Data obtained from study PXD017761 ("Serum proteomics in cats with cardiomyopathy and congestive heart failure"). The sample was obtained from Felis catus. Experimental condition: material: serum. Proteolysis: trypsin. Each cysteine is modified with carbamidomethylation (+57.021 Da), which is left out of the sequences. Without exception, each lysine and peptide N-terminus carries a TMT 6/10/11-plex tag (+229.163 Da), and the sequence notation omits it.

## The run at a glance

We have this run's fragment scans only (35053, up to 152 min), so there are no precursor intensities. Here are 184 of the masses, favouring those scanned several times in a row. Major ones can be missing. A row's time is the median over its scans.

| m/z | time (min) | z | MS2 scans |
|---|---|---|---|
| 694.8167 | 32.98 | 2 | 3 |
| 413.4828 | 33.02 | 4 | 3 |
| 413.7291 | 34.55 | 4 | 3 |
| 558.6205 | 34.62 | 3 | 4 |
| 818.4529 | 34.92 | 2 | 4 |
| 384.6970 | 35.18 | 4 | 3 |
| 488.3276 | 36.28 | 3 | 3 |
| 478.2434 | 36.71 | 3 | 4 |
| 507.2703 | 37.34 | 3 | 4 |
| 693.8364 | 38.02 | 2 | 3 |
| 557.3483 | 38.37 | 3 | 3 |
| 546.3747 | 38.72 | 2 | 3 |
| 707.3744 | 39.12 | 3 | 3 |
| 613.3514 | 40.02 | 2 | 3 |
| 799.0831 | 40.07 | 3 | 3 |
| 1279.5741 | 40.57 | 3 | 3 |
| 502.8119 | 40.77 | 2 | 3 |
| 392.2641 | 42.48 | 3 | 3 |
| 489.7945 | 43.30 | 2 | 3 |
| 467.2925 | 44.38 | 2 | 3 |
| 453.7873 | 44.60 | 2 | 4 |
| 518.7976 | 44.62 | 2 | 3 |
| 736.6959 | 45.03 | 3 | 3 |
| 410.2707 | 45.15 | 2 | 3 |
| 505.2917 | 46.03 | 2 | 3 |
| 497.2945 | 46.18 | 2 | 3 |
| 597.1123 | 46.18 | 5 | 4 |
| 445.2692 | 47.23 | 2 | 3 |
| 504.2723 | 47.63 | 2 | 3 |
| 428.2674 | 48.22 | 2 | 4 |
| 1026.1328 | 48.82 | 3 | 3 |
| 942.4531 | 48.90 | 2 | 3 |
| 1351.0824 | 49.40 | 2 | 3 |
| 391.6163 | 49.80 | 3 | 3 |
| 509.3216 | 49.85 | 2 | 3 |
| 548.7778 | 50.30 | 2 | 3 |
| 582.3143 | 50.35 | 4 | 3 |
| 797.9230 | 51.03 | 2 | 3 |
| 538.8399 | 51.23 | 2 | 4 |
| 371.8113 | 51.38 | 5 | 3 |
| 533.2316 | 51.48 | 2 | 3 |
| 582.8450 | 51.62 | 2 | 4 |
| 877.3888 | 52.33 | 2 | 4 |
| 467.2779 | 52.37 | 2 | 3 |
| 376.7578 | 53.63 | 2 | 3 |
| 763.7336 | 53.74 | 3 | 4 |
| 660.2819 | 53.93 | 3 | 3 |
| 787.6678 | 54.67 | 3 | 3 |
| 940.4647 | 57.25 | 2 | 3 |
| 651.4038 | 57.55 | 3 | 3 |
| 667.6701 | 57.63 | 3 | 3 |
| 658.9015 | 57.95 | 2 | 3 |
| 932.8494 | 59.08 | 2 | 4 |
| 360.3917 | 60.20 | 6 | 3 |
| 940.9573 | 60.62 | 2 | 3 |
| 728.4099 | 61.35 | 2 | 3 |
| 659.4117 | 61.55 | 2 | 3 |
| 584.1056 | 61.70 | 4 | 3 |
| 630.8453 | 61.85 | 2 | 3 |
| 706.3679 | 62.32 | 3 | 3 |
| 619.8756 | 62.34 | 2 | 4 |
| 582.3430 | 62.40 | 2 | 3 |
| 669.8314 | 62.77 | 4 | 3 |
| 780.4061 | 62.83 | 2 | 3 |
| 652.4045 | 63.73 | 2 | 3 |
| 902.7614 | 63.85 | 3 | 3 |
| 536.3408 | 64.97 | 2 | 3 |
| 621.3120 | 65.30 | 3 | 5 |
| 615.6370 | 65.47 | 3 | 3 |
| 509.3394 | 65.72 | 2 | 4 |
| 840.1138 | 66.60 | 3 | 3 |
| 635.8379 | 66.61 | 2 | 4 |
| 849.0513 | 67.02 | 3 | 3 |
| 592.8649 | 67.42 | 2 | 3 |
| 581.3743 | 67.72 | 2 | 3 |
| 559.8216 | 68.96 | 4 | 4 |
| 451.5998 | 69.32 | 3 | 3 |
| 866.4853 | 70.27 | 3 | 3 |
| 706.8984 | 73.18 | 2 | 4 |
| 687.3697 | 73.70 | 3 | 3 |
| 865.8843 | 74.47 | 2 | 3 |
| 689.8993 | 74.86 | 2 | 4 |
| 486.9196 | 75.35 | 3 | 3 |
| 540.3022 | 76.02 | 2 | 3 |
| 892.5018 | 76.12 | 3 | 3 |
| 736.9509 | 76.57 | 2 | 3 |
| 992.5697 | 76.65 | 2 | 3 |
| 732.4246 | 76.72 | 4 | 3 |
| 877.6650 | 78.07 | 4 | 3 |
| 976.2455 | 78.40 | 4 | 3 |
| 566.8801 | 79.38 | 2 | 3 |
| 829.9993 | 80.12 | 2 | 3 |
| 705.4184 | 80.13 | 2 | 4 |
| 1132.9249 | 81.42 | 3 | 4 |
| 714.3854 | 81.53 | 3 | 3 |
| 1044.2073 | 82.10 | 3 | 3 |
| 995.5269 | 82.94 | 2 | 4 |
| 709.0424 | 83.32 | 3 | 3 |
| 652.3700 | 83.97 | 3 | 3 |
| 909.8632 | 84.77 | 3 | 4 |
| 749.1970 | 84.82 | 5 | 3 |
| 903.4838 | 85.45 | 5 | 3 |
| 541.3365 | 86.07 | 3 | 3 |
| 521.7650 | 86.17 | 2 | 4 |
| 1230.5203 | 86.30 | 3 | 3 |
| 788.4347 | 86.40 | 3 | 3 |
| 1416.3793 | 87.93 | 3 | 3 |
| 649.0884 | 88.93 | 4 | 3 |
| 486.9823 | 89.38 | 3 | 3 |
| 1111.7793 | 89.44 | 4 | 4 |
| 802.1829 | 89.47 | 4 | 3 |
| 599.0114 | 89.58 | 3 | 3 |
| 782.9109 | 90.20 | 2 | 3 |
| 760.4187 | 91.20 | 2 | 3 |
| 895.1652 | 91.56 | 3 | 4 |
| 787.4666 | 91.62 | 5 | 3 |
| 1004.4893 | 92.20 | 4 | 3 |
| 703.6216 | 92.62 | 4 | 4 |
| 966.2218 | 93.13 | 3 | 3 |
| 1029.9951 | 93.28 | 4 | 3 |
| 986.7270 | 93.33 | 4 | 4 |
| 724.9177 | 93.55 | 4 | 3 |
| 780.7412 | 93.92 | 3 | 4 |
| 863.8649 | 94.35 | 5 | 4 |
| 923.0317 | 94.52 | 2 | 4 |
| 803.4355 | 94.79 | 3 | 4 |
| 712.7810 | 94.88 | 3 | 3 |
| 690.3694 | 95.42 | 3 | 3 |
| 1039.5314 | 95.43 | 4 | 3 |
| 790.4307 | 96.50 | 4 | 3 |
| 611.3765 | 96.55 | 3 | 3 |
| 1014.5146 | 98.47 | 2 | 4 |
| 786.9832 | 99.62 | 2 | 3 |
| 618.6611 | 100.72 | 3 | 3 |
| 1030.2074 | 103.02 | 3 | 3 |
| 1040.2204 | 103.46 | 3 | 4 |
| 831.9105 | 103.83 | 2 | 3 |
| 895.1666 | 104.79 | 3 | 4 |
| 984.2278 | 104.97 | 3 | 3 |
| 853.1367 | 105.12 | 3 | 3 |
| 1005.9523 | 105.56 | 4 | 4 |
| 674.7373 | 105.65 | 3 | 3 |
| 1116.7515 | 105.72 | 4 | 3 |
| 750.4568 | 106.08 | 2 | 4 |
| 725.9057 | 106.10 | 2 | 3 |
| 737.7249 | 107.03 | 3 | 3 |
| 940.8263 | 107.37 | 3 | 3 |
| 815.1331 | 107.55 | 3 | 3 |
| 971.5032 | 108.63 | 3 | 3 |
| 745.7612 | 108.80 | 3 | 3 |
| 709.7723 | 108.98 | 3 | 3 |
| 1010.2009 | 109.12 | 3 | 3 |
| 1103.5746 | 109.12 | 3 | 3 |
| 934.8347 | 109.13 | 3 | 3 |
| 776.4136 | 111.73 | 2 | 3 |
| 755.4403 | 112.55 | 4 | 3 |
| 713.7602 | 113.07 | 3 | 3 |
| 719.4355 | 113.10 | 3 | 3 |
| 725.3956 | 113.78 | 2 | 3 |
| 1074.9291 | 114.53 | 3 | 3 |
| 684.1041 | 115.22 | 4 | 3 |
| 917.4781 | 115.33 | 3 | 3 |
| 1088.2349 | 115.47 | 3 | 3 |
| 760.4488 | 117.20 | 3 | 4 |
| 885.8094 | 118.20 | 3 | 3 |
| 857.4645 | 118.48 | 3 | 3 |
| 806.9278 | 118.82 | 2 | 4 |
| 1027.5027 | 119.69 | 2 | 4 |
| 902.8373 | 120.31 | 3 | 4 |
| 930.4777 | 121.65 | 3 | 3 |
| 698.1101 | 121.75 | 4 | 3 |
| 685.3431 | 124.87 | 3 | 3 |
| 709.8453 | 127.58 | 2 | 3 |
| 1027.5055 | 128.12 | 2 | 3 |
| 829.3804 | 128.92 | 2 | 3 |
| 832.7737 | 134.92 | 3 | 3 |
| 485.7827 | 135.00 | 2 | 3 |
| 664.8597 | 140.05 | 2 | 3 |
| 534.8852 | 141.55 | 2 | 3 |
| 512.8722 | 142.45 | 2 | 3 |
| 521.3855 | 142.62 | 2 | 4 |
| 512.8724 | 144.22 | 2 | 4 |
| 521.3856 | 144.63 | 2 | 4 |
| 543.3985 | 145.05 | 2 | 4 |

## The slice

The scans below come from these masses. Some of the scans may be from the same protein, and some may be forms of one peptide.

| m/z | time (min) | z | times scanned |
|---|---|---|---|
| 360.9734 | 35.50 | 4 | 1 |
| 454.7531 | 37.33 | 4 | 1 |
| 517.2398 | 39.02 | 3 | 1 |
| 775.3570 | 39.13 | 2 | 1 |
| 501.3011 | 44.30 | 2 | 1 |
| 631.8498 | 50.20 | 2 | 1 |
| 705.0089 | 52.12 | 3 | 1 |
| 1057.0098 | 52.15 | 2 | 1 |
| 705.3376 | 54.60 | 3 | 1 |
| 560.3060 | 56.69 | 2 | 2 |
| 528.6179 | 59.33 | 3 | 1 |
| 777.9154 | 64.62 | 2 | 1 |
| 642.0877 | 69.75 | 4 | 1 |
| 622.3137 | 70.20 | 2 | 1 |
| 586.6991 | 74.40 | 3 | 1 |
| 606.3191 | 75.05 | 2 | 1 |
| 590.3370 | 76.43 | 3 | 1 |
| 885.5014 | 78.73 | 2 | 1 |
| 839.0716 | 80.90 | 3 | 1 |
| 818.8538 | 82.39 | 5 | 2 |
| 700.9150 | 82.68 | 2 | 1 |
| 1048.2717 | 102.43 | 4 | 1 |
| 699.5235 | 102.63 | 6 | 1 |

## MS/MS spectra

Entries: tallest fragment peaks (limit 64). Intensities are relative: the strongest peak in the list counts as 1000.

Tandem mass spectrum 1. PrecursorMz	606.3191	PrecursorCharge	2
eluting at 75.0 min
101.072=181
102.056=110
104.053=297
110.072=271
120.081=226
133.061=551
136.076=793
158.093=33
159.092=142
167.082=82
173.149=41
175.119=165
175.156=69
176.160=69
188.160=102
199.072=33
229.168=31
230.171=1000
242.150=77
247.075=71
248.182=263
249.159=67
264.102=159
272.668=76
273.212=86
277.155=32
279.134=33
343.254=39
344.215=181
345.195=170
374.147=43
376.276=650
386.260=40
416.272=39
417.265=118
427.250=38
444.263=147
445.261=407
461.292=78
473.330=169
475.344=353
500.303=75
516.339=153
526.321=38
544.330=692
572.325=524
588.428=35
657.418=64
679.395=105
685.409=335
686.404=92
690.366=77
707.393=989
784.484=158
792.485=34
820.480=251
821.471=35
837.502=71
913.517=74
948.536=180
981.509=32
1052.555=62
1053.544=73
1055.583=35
Candidate: NTVYLQMN
How sure: 0.99
Competing matches: none
Protein: IgH variable region (A0A291NGX5)
Fragment matches: 133.061 y1; 264.102 y2; 344.215 b1; 445.261 b2; 544.330 b3; 707.393 b4; 820.480 b5; 948.536 b6; 247.075 y2-NH3; 374.147 y3-H2O; 427.250 b2-H2O; 526.321 b3-H2O; 690.366 b4-NH3; 417.265 a2; 516.339 a3; 679.395 a4; 792.485 a5; 242.150 internal LQ; 249.159 internal YL-CO; 277.155 internal YL; 101.072 immonium Q; 104.053 immonium M; 136.076 immonium Y; 230.171 whole tag

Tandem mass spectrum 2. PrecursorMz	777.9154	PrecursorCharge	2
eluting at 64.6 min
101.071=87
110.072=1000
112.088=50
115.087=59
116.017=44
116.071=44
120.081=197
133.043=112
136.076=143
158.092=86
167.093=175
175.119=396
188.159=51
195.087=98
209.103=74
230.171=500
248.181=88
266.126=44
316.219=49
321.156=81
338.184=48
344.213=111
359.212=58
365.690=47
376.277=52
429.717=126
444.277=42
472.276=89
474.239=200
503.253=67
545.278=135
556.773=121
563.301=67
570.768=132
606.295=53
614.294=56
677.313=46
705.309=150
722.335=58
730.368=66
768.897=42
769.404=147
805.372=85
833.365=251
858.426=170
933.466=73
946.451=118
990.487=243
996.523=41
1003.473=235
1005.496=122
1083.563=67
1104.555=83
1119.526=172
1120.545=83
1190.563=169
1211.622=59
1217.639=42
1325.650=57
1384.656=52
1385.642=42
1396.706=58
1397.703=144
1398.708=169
Candidate: NQSGNQFVLYR
How sure: 0.99
Competing matches: none
Protein: Cystatin kininogen-type domain-containing protein (KNG1, A0ABI7ZF99)
Fragment matches: 175.119 y1; 338.184 y2; 996.523 y8; 1083.563 y9; 1211.622 y10; 344.213 b1; 472.276 b2; 730.368 b5; 858.426 b6; 1005.496 b7; 1104.555 b8; 1217.639 b9; 158.092 y1-NH3; 321.156 y2-NH3; 316.219 a1; 444.277 a2; 768.897 precursor-H2O(2+); 769.404 precursor-NH3(2+); 101.071 immonium Q; 112.088 immonium R-NH3; 120.081 immonium F; 136.076 immonium Y; 230.171 whole tag
Looks chimeric with: EDACQLGHAEGPCLGMVTR (3+), giving 474.239 b2; 545.278 b3; 563.301 y5; 705.309 b4; 833.365 b5; 933.466 y8; 946.451 b6; 990.487 y9; 1003.473 b7; 1119.526 y10; 1190.563 y11; 1384.656 y13

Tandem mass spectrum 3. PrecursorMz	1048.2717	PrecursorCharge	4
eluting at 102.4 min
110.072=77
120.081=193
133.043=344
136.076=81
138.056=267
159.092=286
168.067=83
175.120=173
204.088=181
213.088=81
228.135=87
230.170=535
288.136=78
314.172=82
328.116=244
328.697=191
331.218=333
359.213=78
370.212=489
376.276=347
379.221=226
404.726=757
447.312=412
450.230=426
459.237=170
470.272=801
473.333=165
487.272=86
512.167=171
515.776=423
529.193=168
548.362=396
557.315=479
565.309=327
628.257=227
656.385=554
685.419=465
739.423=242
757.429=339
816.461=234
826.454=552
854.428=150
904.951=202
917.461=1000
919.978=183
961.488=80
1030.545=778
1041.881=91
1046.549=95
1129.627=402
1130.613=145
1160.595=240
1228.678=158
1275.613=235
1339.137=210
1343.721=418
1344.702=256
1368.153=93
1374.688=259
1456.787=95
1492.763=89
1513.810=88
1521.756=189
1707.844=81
Candidate: TPEVTCLVVDLGPDDSNVQITWFVDNTEMHTAK
How sure: 0.90
Competing matches: none
Protein: IgG constant region (A0A291NHE9)
Fragment matches: 376.276 y1; 447.312 y2; 548.362 y3; 685.419 y4; 816.461 y5; 1046.549 y7; 1160.595 y8; 1275.613 y9; 1374.688 y10; 1521.756 y11; 1707.844 y12; 854.428 y12(2+); 904.951 y13(2+); 961.488 y14(2+); 1339.137 y21(2+); 331.218 b1; 557.315 b3; 656.385 b4; 757.429 b5; 917.461 b6; 1030.545 b7; 1228.678 b9; 1343.721 b10; 1456.787 b11; 1513.810 b12; 739.423 b5-H2O; 213.088 internal PD; 228.135 internal VQ; 288.136 internal TW; 314.172 internal VVD; 328.116 internal PDD; 529.193 internal PDDSN; 628.257 internal PDDSNV; 110.072 immonium H; 120.081 immonium F; 133.043 immonium C(cam); 159.092 immonium W; 230.170 whole tag

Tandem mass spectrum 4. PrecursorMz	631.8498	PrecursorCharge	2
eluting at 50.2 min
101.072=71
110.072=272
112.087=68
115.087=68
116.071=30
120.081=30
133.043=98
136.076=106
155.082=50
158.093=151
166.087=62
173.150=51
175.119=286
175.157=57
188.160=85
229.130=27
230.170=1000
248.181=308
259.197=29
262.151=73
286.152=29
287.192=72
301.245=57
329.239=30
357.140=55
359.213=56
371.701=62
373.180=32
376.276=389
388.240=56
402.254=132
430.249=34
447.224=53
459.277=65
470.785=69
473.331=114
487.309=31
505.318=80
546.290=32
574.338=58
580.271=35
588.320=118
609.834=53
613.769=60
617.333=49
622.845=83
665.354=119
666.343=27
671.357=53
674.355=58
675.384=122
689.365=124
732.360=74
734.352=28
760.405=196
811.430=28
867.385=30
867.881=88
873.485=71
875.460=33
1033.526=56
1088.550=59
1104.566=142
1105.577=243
Candidate: GTAETALSGAR
How sure: 0.99
Competing matches: none
Protein: Coagulation factor XII (F12, A0ABI7YBM7)
Fragment matches: 175.119 y1; 675.384 y7; 875.460 y9; 287.192 b1; 388.240 b2; 459.277 b3; 588.320 b4; 689.365 b5; 760.405 b6; 873.485 b7; 158.093 y1-NH3; 229.130 y2-NH3; 286.152 y3-NH3; 373.180 y4-NH3; 671.357 b5-H2O; 259.197 a1; 622.845 precursor-H2O(2+); 112.087 immonium R-NH3; 230.170 whole tag

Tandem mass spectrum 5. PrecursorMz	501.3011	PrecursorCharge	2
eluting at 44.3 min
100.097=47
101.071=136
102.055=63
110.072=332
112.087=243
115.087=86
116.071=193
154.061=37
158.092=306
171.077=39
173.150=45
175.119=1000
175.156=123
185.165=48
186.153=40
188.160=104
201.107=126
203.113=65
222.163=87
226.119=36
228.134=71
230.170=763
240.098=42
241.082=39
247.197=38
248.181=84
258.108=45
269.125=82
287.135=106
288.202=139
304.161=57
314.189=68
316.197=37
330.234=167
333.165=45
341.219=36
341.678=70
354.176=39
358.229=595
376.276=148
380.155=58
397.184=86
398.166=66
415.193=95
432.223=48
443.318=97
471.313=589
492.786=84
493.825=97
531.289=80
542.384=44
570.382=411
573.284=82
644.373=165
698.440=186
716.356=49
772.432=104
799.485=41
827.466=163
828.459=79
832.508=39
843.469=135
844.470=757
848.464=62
Candidate: GALVQER
How sure: 0.45
Competing matches: GALQVER (0.25)
The peaks leave doubt about the order of one residue pair.
Fragment matches for the leading candidate: 175.119 y1; 304.161 y2; 432.223 y3; 531.289 y4; 644.373 y5; 358.229 b2; 471.313 b3; 570.382 b4; 698.440 b5; 158.092 y1-NH3; 287.135 y2-NH3; 415.193 y3-NH3; 330.234 a2; 443.318 a3; 542.384 a4; 492.786 precursor-NH3(2+); 228.134 internal VQ; 240.098 internal QE-H2O; 258.108 internal QE; 341.219 internal LVQ; 101.071 immonium Q; 102.055 immonium E; 112.087 immonium R-NH3; 230.170 whole tag

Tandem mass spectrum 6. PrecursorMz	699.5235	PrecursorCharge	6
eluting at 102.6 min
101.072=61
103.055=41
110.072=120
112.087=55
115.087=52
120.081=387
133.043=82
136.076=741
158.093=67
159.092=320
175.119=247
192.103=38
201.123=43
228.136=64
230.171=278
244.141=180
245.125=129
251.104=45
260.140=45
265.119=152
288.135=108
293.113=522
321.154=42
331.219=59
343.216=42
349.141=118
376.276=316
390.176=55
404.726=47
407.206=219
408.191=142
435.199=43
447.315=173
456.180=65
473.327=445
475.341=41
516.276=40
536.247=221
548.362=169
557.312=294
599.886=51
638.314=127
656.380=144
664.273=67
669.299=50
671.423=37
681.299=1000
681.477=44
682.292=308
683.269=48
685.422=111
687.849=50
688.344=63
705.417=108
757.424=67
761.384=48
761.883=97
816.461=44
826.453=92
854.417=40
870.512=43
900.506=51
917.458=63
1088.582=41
Candidate: TPEVTCLVVDLGPDDSNVQITWFVDNTEMHTAK isolated at M+2
How sure: 0.80
Competing matches: TPEVTCLVVDLGPDDSDVQITWFVDNTEMHTAK isolated at M+1 (0.05)
Different peptides fit this precursor.
Protein: IgG constant region (A0A291NHE9), if the peptide is right
Fragment matches for the leading candidate: 376.276 y1; 447.315 y2; 548.362 y3; 685.422 y4; 343.216 y4(2+); 816.461 y5; 638.314 y9(2+); 687.849 y10(2+); 761.384 y11(2+); 854.417 y12(2+); 331.219 b1; 557.312 b3; 656.380 b4; 757.424 b5; 917.458 b6; 101.072 immonium Q; 110.072 immonium H; 120.081 immonium F; 133.043 immonium C(cam); 159.092 immonium W; 230.171 whole tag; 688.344 y10(2+) M+1; 761.883 y11(2+) M+1

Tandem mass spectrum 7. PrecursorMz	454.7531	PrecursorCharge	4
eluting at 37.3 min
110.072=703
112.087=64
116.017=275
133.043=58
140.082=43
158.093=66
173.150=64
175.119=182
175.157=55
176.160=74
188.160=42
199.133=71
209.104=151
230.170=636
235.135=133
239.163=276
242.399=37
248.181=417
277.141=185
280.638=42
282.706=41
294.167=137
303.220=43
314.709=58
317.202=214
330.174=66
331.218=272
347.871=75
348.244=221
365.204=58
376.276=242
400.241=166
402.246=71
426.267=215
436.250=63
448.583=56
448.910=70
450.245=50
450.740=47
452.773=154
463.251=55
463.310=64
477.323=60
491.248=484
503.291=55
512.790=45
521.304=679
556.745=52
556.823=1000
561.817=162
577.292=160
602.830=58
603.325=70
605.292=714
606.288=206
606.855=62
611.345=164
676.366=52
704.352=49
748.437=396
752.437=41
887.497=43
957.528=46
Candidate: TCNVAHRPSSTK
How sure: 0.99
Competing matches: none
Protein: IgG constant region (A0A291NHE9)
Fragment matches: 376.276 y1; 477.323 y2; 239.163 y2(2+); 748.437 y5; 452.773 y6(2+); 521.304 y7(2+); 347.871 y7(3+); 556.823 y8(2+); 331.218 b1; 491.248 b2; 605.292 b3; 704.352 b4; 512.790 y7-NH3(2+); 303.220 a1; 463.251 a2; 577.292 a3; 676.366 a4; 450.245 precursor-H2O(4+); 209.104 internal AH; 294.167 internal HR; 365.204 internal AHR; 110.072 immonium H; 112.087 immonium R-NH3; 133.043 immonium C(cam); 230.170 whole tag

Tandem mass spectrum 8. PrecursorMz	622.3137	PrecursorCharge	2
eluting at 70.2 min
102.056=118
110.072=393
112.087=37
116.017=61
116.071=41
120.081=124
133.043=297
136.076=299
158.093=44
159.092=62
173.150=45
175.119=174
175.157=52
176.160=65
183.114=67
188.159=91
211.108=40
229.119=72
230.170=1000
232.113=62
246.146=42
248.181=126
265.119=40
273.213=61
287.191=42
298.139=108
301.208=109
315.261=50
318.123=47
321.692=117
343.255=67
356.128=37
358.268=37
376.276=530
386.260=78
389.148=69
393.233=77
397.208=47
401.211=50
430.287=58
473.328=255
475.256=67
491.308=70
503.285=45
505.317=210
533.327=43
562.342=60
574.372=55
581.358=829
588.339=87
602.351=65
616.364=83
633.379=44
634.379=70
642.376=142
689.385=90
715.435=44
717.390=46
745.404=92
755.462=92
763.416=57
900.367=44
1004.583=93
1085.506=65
Candidate: LSWEYCR isolated at M+1
How sure: 0.45
Competing matches: none
Protein: Coagulation factor XII (F12, A0ABI7YBM7), if the peptide is right
Fragment matches: 175.119 y1; 900.367 y6; 343.255 b1; 430.287 b2; 616.364 b3; 745.404 b4; 158.093 y1-NH3; 318.123 y2-NH3; 315.261 a1; 102.056 immonium E; 112.087 immonium R-NH3; 133.043 immonium C(cam); 136.076 immonium Y; 159.092 immonium W; 230.170 whole tag

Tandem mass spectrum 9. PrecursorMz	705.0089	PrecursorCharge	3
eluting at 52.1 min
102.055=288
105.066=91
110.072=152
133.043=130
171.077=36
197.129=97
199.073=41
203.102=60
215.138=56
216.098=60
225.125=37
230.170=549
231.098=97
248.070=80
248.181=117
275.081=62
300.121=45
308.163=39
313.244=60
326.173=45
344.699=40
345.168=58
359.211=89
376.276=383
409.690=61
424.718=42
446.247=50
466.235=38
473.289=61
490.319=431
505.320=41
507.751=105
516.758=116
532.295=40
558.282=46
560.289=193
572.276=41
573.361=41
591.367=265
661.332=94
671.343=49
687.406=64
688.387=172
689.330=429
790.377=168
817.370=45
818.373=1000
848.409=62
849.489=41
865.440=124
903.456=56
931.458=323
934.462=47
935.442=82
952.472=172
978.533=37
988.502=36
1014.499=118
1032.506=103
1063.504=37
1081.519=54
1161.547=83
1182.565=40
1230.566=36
Candidate: ESNEELTESCNTNK
How sure: 0.99
Competing matches: none
Protein: Cystatin kininogen-type domain-containing protein (KNG1, A0ABI7ZF99)
Fragment matches: 376.276 y1; 490.319 y2; 591.367 y3; 865.440 y5; 952.472 y6; 1081.519 y7; 1182.565 y8; 359.211 b1; 446.247 b2; 560.289 b3; 689.330 b4; 818.373 b5; 931.458 b6; 1032.506 b7; 1161.547 b8; 473.289 y2-NH3; 573.361 y3-H2O; 687.406 y4-H2O; 688.387 y4-NH3; 344.699 y4-NH3(2+); 848.409 y5-NH3; 934.462 y6-H2O; 935.442 y6-NH3; 1063.504 y7-H2O; 1014.499 b7-H2O; 1230.566 b9-H2O; 532.295 a3; 661.332 a4; 790.377 a5; 197.129 internal LT-H2O; 203.102 internal TE-CO; 215.138 internal LT; 216.098 internal NT; 231.098 internal TE; 248.070 internal SC; 275.081 internal CN; 102.055 immonium E; 133.043 immonium C(cam); 230.170 whole tag

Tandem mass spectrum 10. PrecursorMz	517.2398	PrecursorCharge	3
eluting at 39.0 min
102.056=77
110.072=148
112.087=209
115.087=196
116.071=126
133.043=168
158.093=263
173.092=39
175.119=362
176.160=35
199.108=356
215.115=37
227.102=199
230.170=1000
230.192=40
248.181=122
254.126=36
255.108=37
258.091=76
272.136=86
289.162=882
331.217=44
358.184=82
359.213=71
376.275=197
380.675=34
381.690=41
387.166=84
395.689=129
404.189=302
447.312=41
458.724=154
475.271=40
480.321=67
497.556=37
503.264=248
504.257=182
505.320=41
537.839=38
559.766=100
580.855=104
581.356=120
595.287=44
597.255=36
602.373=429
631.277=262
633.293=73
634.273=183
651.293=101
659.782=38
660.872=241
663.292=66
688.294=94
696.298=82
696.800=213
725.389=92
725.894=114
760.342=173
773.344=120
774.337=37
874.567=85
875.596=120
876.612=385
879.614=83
Candidate: ECDRPCVN(deam)GGR
How sure: 0.99
Competing matches: none
Protein: Attractin (ATRN, A0ABI7Y719)
Fragment matches: 175.119 y1; 289.162 y3; 404.189 y4; 503.264 y5; 663.292 y6; 760.342 y7; 380.675 y7(2+); 458.724 y8(2+); 359.213 b1; 634.273 b3; 395.689 b4(2+); 631.277 b8(2+); 659.782 b9(2+); 688.294 b10(2+); 158.093 y1-NH3; 215.115 y2-NH3; 272.136 y3-NH3; 387.166 y4-NH3; 773.344 b4-NH3; 331.217 a1; 102.056 immonium E; 112.087 immonium R-NH3; 133.043 immonium C(cam); 230.170 whole tag

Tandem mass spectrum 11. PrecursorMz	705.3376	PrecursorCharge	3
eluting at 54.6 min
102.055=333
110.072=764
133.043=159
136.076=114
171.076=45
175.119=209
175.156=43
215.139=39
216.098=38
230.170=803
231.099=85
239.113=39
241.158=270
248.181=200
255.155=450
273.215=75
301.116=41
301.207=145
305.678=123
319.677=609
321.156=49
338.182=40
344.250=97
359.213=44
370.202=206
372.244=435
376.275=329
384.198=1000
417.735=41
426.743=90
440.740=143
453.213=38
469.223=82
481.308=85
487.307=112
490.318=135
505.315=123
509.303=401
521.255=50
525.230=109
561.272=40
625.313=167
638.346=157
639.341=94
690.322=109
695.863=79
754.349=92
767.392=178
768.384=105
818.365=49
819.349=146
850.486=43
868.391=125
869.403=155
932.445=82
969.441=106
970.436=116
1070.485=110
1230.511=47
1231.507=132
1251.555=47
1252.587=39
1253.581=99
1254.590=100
Compared with scan 9, the neutral mass is about 0.99 Da heavier. Recurring here: that scan's b1, y1 and y2. Shifted by that mass: scan 9's b3 to 561.272, b4 to 690.322, b5 to 819.349, b6 to 932.445.
Candidate: ESN(deam)EELTESCNTNK
How sure: 0.70
Competing matches: none
Protein: Cystatin kininogen-type domain-containing protein (KNG1, A0ABI7ZF99), if the peptide is right
Fragment matches: 376.275 y1; 490.318 y2; 359.213 b1; 561.272 b3; 690.322 b4; 819.349 b5; 932.445 b6; 869.403 y13-H2O(2+); 102.055 immonium E; 133.043 immonium C(cam); 230.170 whole tag

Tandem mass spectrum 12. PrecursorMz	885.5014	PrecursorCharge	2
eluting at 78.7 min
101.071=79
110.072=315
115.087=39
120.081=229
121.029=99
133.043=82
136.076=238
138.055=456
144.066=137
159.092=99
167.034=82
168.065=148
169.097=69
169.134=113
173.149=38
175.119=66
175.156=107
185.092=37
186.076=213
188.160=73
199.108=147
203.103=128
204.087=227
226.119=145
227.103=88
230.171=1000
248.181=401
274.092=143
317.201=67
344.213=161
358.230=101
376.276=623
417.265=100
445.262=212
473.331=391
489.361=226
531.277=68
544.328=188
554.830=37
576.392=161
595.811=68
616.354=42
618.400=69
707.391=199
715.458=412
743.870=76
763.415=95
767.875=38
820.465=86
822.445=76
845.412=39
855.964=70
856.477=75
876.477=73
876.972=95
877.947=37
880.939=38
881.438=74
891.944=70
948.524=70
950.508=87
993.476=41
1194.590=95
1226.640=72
Compared with scan 1, this peptide measures about 558.36 Da heavier. Recurring here: scan 1's b1, b2, b3, b4, b5 and b6.
Candidate: NTVYLQMN(deam)SLK
How sure: 0.95
Competing matches: none
Protein: IgH variable region (A0A291NGX5)
Fragment matches: 376.276 y1; 489.361 y2; 576.392 y3; 822.445 y5; 950.508 y6; 344.213 b1; 445.262 b2; 544.328 b3; 707.391 b4; 820.465 b5; 948.524 b6; 1194.590 b8; 417.265 a2; 876.477 precursor-H2O(2+); 876.972 precursor-NH3(2+); 101.071 immonium Q; 136.076 immonium Y; 230.171 whole tag

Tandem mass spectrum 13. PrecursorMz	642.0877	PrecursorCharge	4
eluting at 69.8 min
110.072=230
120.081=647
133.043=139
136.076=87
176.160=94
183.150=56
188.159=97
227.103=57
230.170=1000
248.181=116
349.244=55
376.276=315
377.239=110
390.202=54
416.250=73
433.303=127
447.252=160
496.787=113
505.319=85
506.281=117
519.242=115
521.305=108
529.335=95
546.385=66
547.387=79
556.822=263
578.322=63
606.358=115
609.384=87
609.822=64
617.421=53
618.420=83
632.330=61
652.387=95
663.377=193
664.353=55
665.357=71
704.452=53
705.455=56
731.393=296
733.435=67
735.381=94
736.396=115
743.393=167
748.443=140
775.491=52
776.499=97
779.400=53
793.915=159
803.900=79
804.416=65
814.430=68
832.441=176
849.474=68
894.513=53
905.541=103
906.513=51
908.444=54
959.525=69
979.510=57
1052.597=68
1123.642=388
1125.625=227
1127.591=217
Relative to scan 7, this peptide measures about 749.34 Da heavier. The peaks in common include scan 7's y1, y5, y7(2+) and y8(2+).
Candidate: WLSDTFTCNVAHRPSSTK
How sure: 0.99
Competing matches: none
Protein: IgG constant region (A0A291NHE9)
Fragment matches: 376.276 y1; 748.443 y5; 521.305 y7(2+); 556.822 y8(2+); 606.358 y9(2+); 663.377 y10(2+); 743.393 y11(2+); 793.915 y12(2+); 416.250 b1; 529.335 b2; 731.393 b4; 832.441 b5; 979.510 b6; 814.430 b5-H2O; 110.072 immonium H; 120.081 immonium F; 133.043 immonium C(cam); 230.170 whole tag

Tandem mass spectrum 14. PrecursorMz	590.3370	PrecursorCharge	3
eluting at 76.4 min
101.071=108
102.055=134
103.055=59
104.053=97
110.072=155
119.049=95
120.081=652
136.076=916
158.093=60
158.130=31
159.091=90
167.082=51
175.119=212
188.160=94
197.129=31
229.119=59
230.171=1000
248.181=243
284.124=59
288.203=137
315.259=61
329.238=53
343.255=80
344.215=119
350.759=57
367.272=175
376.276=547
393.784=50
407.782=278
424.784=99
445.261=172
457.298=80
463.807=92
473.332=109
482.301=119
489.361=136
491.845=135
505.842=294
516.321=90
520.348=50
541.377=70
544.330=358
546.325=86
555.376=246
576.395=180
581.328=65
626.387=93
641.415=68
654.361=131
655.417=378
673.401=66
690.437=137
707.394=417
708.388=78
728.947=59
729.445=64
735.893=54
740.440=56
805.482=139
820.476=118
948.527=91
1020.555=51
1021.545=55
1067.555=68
Against scan 12, the neutral mass is about 1.00 Da lighter. Shared peaks include that scan's b2, b3, b4, b5, b6, y1, y2 and y3.
Candidate: NTVYLQMNSLK
How sure: 0.90
Competing matches: none
Protein: IgH variable region (A0A291NGX5)
Fragment matches: 376.276 y1; 489.361 y2; 576.395 y3; 690.437 y4; 344.215 b1; 445.261 b2; 544.330 b3; 707.394 b4; 820.476 b5; 948.527 b6; 673.401 y4-NH3; 654.361 y9-NH3(2+); 101.071 immonium Q; 104.053 immonium M; 136.076 immonium Y; 230.171 whole tag

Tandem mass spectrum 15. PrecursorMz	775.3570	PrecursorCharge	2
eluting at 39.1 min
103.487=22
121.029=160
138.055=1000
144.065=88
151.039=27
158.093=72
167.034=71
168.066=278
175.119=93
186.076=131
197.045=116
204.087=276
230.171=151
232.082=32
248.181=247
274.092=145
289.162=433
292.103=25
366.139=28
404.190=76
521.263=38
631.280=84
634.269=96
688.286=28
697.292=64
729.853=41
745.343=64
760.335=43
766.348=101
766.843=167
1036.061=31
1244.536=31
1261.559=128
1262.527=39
The same neutral mass as scan 10, at another charge and at about the same time. The peaks in common include scan 10's b3, b8(2+), y1, y3, y4 and y7.
Candidate: ECDRPCVN(deam)GGR
How sure: 0.99
Competing matches: none
Protein: Attractin (ATRN, A0ABI7Y719)
Fragment matches: 175.119 y1; 289.162 y3; 404.190 y4; 760.335 y7; 634.269 b3; 1261.559 b8; 631.280 b8(2+); 158.093 y1-NH3; 1244.536 b8-NH3; 766.348 precursor-H2O(2+); 766.843 precursor-NH3(2+); 230.171 whole tag

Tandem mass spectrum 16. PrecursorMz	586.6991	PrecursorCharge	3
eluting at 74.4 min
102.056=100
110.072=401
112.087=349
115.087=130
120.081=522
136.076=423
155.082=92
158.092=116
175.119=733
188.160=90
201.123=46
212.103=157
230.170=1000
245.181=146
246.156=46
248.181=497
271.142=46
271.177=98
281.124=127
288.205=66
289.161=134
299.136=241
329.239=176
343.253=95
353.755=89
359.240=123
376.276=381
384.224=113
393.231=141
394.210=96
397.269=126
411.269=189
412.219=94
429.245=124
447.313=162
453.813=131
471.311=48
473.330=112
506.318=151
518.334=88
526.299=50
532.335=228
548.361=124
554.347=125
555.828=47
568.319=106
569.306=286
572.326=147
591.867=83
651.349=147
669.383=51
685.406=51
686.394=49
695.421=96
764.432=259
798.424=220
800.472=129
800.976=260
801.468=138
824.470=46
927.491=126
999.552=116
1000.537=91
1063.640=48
Candidate: KFSIEFTAK
How sure: 0.99
Competing matches: none
Protein: Cystatin kininogen-type domain-containing protein (KNG1, A0ABI7ZF99)
Fragment matches: 376.276 y1; 447.313 y2; 548.361 y3; 695.421 y4; 824.470 y5; 411.269 b3(2+); 532.335 b5(2+); 359.240 b2-NH3(2+); 102.056 immonium E; 120.081 immonium F; 230.170 whole tag

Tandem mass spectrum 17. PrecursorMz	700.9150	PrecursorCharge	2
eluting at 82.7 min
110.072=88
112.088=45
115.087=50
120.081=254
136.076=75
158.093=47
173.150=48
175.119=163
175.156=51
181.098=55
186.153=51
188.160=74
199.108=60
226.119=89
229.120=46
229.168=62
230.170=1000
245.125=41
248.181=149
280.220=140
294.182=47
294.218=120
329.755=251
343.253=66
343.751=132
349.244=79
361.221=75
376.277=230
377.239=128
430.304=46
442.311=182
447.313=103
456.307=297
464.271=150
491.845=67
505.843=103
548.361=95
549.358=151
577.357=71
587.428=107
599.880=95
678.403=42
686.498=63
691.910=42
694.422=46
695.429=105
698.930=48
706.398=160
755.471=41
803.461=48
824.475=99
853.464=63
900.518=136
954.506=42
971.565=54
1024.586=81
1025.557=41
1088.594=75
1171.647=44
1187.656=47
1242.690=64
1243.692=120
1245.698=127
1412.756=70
Relative to scan 16, this peptide measures about 357.26 Da lighter. Recurring here: scan 16's y1, y2, y3, y4 and y5.
Candidate: FSIEFTAK
How sure: 0.99
Competing matches: none
Protein: Cystatin kininogen-type domain-containing protein (KNG1, A0ABI7ZF99)
Fragment matches: 376.277 y1; 447.313 y2; 548.361 y3; 695.429 y4; 824.475 y5; 1024.586 y7; 377.239 b1; 464.271 b2; 577.357 b3; 706.398 b4; 853.464 b5; 954.506 b6; 1025.557 b7; 678.403 y4-NH3; 349.244 a1; 549.358 a3; 691.910 precursor-H2O(2+); 120.081 immonium F; 230.170 whole tag
Looks chimeric with: KVPQVSTPTLVEVSR (3+), giving 175.119 y1; 361.221 y3; 686.498 b2; 803.461 y7; 900.518 y8; 1088.594 y10; 1187.656 y11

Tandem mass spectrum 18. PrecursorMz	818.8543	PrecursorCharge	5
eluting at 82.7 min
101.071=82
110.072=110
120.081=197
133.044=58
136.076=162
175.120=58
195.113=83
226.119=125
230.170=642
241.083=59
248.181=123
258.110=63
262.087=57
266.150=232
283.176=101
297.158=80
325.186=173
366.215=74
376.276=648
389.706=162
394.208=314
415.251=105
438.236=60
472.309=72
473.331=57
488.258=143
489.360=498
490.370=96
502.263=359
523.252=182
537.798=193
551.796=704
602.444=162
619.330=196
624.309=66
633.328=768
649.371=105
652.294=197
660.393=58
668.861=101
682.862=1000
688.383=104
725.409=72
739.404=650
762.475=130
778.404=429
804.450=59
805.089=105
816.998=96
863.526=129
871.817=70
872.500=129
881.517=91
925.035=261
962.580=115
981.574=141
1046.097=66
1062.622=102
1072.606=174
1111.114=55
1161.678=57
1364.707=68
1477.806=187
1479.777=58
Candidate: GQPHEPQVYVLPPTQEELSEN(-nh3)KVSVTCLIK
How sure: 0.45
Competing matches: GQPHEPQVYVLPPTQ(-nh3)EELSENKVSVTCLIK (0.25)
The fragments leave the site open.
Protein: IgG constant region (A0A291NHE9), if the peptide is right
Fragment matches for the leading candidate: 376.276 y1; 489.360 y2; 602.444 y3; 762.475 y4; 863.526 y5; 871.817 y19(3+); 415.251 b2; 325.186 b4(2+); 778.404 b5; 389.706 b5(2+); 438.236 b6(2+); 502.263 b7(2+); 551.796 b8(2+); 633.328 b9(2+); 1364.707 b10; 682.862 b10(2+); 1477.806 b11; 739.404 b11(2+); 195.113 internal PP; 226.119 internal QP; 258.110 internal QE; 262.087 internal TC; 488.258 internal TCLI; 101.071 immonium Q; 110.072 immonium H; 133.044 immonium C(cam); 136.076 immonium Y; 230.170 whole tag

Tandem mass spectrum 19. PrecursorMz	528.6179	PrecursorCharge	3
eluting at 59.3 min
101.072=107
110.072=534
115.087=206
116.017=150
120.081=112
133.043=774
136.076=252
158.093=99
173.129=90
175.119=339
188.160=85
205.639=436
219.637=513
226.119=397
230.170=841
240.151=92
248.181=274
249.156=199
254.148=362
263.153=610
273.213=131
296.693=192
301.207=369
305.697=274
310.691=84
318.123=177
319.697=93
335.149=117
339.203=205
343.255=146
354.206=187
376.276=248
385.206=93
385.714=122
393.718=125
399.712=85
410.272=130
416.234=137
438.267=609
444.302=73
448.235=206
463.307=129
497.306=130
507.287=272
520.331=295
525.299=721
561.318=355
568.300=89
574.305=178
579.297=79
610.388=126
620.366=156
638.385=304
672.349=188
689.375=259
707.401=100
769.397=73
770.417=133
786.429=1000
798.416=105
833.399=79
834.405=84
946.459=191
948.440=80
Candidate: AHSLCPQLLCR
How sure: 0.99
Competing matches: none
Protein: Apolipoprotein C-IV (APOC4, A0ABI7Y4J6)
Fragment matches: 175.119 y1; 335.149 y2; 448.235 y3; 561.318 y4; 689.375 y5; 786.429 y6; 393.718 y6(2+); 946.459 y7; 301.207 b1; 438.267 b2; 219.637 b2(2+); 525.299 b3; 263.153 b3(2+); 638.385 b4; 319.697 b4(2+); 798.416 b5; 399.712 b5(2+); 158.093 y1-NH3; 318.123 y2-NH3; 672.349 y5-NH3; 769.397 y6-NH3; 385.206 y6-NH3(2+); 507.287 b3-H2O; 254.148 b3-H2O(2+); 620.366 b4-H2O; 310.691 b4-H2O(2+); 273.213 a1; 410.272 a2; 497.306 a3; 610.388 a4; 770.417 a5; 226.119 internal PQ; 339.203 internal PQL; 101.072 immonium Q; 110.072 immonium H; 133.043 immonium C(cam); 230.170 whole tag

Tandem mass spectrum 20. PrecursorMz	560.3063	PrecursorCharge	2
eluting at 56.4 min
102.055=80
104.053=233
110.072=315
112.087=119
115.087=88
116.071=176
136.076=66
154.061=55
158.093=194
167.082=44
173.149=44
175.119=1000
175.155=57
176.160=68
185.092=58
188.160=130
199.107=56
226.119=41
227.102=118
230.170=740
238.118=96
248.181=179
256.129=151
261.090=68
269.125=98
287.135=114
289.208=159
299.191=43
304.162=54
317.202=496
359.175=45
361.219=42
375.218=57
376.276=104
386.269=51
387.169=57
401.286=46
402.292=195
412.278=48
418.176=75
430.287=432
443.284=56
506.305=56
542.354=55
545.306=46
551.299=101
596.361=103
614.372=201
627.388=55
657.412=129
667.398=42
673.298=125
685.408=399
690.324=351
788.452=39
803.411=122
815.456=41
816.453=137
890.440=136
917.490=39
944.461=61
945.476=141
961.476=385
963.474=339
Candidate: SLPSAMER
How sure: 0.99
Competing matches: none
Protein: IgG constant region (A0A291NHE9)
Fragment matches: 175.119 y1; 304.162 y2; 690.324 y6; 803.411 y7; 317.202 b1; 430.287 b2; 614.372 b4; 685.408 b5; 816.453 b6; 158.093 y1-NH3; 287.135 y2-NH3; 418.176 y3-NH3; 673.298 y6-NH3; 412.278 b2-H2O; 596.361 b4-H2O; 667.398 b5-H2O; 289.208 a1; 402.292 a2; 657.412 a5; 788.452 a6; 551.299 precursor-H2O(2+); 167.082 internal PS-H2O; 185.092 internal PS; 238.118 internal PSA-H2O; 256.129 internal PSA; 261.090 internal ME; 387.169 internal PSAM; 102.055 immonium E; 104.053 immonium M; 112.087 immonium R-NH3; 230.170 whole tag

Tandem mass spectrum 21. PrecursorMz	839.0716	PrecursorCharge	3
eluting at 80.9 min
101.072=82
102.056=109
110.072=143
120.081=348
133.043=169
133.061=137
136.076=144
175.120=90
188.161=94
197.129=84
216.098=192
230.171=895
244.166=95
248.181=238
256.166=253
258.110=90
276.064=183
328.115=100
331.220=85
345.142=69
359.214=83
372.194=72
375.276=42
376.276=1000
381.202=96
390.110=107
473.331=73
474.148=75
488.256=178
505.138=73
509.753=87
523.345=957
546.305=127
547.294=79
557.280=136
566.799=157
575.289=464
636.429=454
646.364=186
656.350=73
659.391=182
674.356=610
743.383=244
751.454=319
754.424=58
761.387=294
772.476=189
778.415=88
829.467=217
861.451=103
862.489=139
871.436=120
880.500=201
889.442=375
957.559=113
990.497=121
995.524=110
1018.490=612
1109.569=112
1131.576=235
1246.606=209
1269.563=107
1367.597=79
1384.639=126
Candidate: EESVSQEIDCNDEDLFK
How sure: 0.99
Competing matches: none
Protein: Cystatin kininogen-type domain-containing protein (KNG1, A0ABI7ZF99)
Fragment matches: 376.276 y1; 523.345 y2; 636.429 y3; 751.454 y4; 880.500 y5; 995.524 y6; 1109.569 y7; 359.214 b1; 488.256 b2; 575.289 b3; 674.356 b4; 761.387 b5; 889.442 b6; 1018.490 b7; 1131.576 b8; 1246.606 b9; 862.489 y5-H2O; 1367.597 y9-NH3; 557.280 b3-H2O; 656.350 b4-H2O; 743.383 b5-H2O; 871.436 b6-H2O; 331.220 a1; 547.294 a3; 646.364 a4; 861.451 a6; 990.497 a7; 216.098 internal SQ; 258.110 internal QE; 276.064 internal DC; 345.142 internal SQE; 390.110 internal DCN; 474.148 internal NDED; 505.138 internal DCND; 101.072 immonium Q; 102.056 immonium E; 120.081 immonium F; 133.043 immonium C(cam); 230.171 whole tag

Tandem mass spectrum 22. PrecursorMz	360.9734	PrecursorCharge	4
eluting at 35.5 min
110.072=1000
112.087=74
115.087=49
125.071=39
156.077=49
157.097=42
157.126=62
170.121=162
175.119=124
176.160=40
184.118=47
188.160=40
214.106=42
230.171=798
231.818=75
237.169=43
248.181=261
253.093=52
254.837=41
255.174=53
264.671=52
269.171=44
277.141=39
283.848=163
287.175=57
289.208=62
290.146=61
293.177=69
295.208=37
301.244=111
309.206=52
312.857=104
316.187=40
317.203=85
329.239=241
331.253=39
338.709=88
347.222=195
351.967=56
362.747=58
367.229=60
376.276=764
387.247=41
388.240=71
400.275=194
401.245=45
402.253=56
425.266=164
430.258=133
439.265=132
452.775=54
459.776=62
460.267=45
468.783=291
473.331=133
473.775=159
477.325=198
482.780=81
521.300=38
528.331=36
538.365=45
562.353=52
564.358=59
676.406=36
Relative to scan 7, this peptide measures about 375.12 Da lighter. Recurring here: scan 7's y1, y2, y6(2+) and y7(2+). Shifted by that mass: scan 7's b4 to 329.239 (b1 here).
Candidate: VAHRPSSTK
How sure: 0.99
Competing matches: none
Protein: IgG constant region (A0A291NHE9)
Fragment matches: 376.276 y1; 477.325 y2; 564.358 y3; 452.775 y6(2+); 521.300 y7(2+); 329.239 b1; 400.275 b2; 269.171 b3(2+); 347.222 b4(2+); 231.818 b4(3+); 439.265 b6(2+); 293.177 b6(3+); 482.780 b7(2+); 676.406 b4-NH3; 338.709 b4-NH3(2+); 430.258 b6-H2O(2+); 473.775 b7-H2O(2+); 301.244 a1; 110.072 immonium H; 112.087 immonium R-NH3; 230.171 whole tag

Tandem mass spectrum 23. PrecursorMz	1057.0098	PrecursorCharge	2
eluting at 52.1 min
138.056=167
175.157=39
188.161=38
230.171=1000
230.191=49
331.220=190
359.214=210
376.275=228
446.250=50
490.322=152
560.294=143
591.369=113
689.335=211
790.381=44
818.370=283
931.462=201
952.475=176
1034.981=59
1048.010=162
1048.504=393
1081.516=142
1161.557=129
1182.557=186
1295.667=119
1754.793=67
Same neutral mass as scan 9, at another charge and at about the same time. Recurring here: scan 9's b6, b8, y1, y2, y3, y6, y7 and y8.
Candidate: ESNEELTESCNTNK
How sure: 0.99
Competing matches: none
Protein: Cystatin kininogen-type domain-containing protein (KNG1, A0ABI7ZF99)
Fragment matches: 376.275 y1; 490.322 y2; 591.369 y3; 952.475 y6; 1081.516 y7; 1182.557 y8; 1295.667 y9; 1754.793 y13; 359.214 b1; 446.250 b2; 560.294 b3; 689.335 b4; 818.370 b5; 931.462 b6; 1161.557 b8; 331.220 a1; 790.381 a5; 1048.010 precursor-H2O(2+); 1048.504 precursor-NH3(2+); 230.171 whole tag

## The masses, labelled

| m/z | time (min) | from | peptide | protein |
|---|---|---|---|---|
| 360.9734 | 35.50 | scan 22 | VAHRPSSTK | IgG constant region (A0A291NHE9) |
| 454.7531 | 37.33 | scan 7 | TCNVAHRPSSTK | IgG constant region (A0A291NHE9) |
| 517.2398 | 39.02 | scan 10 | ECDRPCVN(deam)GGR | ATRN |
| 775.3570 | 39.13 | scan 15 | ECDRPCVN(deam)GGR | ATRN |
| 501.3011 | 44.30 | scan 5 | GALVQER (only a guess) | - |
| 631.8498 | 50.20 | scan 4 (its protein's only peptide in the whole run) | GTAETALSGAR | F12 (rests on one peptide) |
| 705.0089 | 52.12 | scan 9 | ESNEELTESCNTNK | KNG1 |
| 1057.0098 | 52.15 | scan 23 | ESNEELTESCNTNK | KNG1 |
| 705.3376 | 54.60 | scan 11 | ESN(deam)EELTESCNTNK (uncertain) | KNG1, if the peptide is right |
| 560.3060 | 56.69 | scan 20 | SLPSAMER | IgG constant region (A0A291NHE9) |
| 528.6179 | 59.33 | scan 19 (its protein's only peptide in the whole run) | AHSLCPQLLCR | APOC4 (rests on one peptide) |
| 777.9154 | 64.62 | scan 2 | NQSGNQFVLYR | KNG1 |
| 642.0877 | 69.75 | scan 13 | WLSDTFTCNVAHRPSSTK | IgG constant region (A0A291NHE9) |
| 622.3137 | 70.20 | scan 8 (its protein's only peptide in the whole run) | LSWEYCR isolated at M+1 (only a guess) | F12, if the peptide is right (rests on one peptide) |
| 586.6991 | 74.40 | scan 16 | KFSIEFTAK | KNG1 |
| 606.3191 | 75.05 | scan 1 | NTVYLQMN | IgH variable region (A0A291NGX5) |
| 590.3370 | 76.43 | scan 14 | NTVYLQMNSLK | IgH variable region (A0A291NGX5) |
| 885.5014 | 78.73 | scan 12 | NTVYLQMN(deam)SLK | IgH variable region (A0A291NGX5) |
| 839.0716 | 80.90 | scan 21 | EESVSQEIDCNDEDLFK | KNG1 |
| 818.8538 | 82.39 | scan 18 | GQPHEPQVYVLPPTQEELSEN(-nh3)KVSVTCLIK (only a guess) | IgG constant region (A0A291NHE9), if the peptide is right |
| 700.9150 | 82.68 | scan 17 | FSIEFTAK | KNG1 |
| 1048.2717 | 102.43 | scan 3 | TPEVTCLVVDLGPDDSNVQITWFVDNTEMHTAK | IgG constant region (A0A291NHE9) |
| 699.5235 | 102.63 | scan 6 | TPEVTCLVVDLGPDDSNVQITWFVDNTEMHTAK isolated at M+2 (uncertain) | IgG constant region (A0A291NHE9), if the peptide is right |

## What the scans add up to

- Scans 1, 12 and 14: 2 peptides of IgH variable region (A0A291NGX5). These scans cover residues 96-106 of its 166 residues.
- Scans 2, 9, 16, 17, 21 and 23: 5 peptides of Cystatin kininogen-type domain-containing protein (KNG1, A0ABI7ZF99). These scans cover residues 19-35, 48-58, 316-324 and 331-344 of its 427 residues. Scan 11 may belong here too.
- Scans 3, 7, 13, 20 and 22: 5 peptides of IgG constant region (A0A291NHE9). These scans cover residues 65-82, 131-163 and 202-209 of its 324 residues. Scans 6 and 18 may belong here too.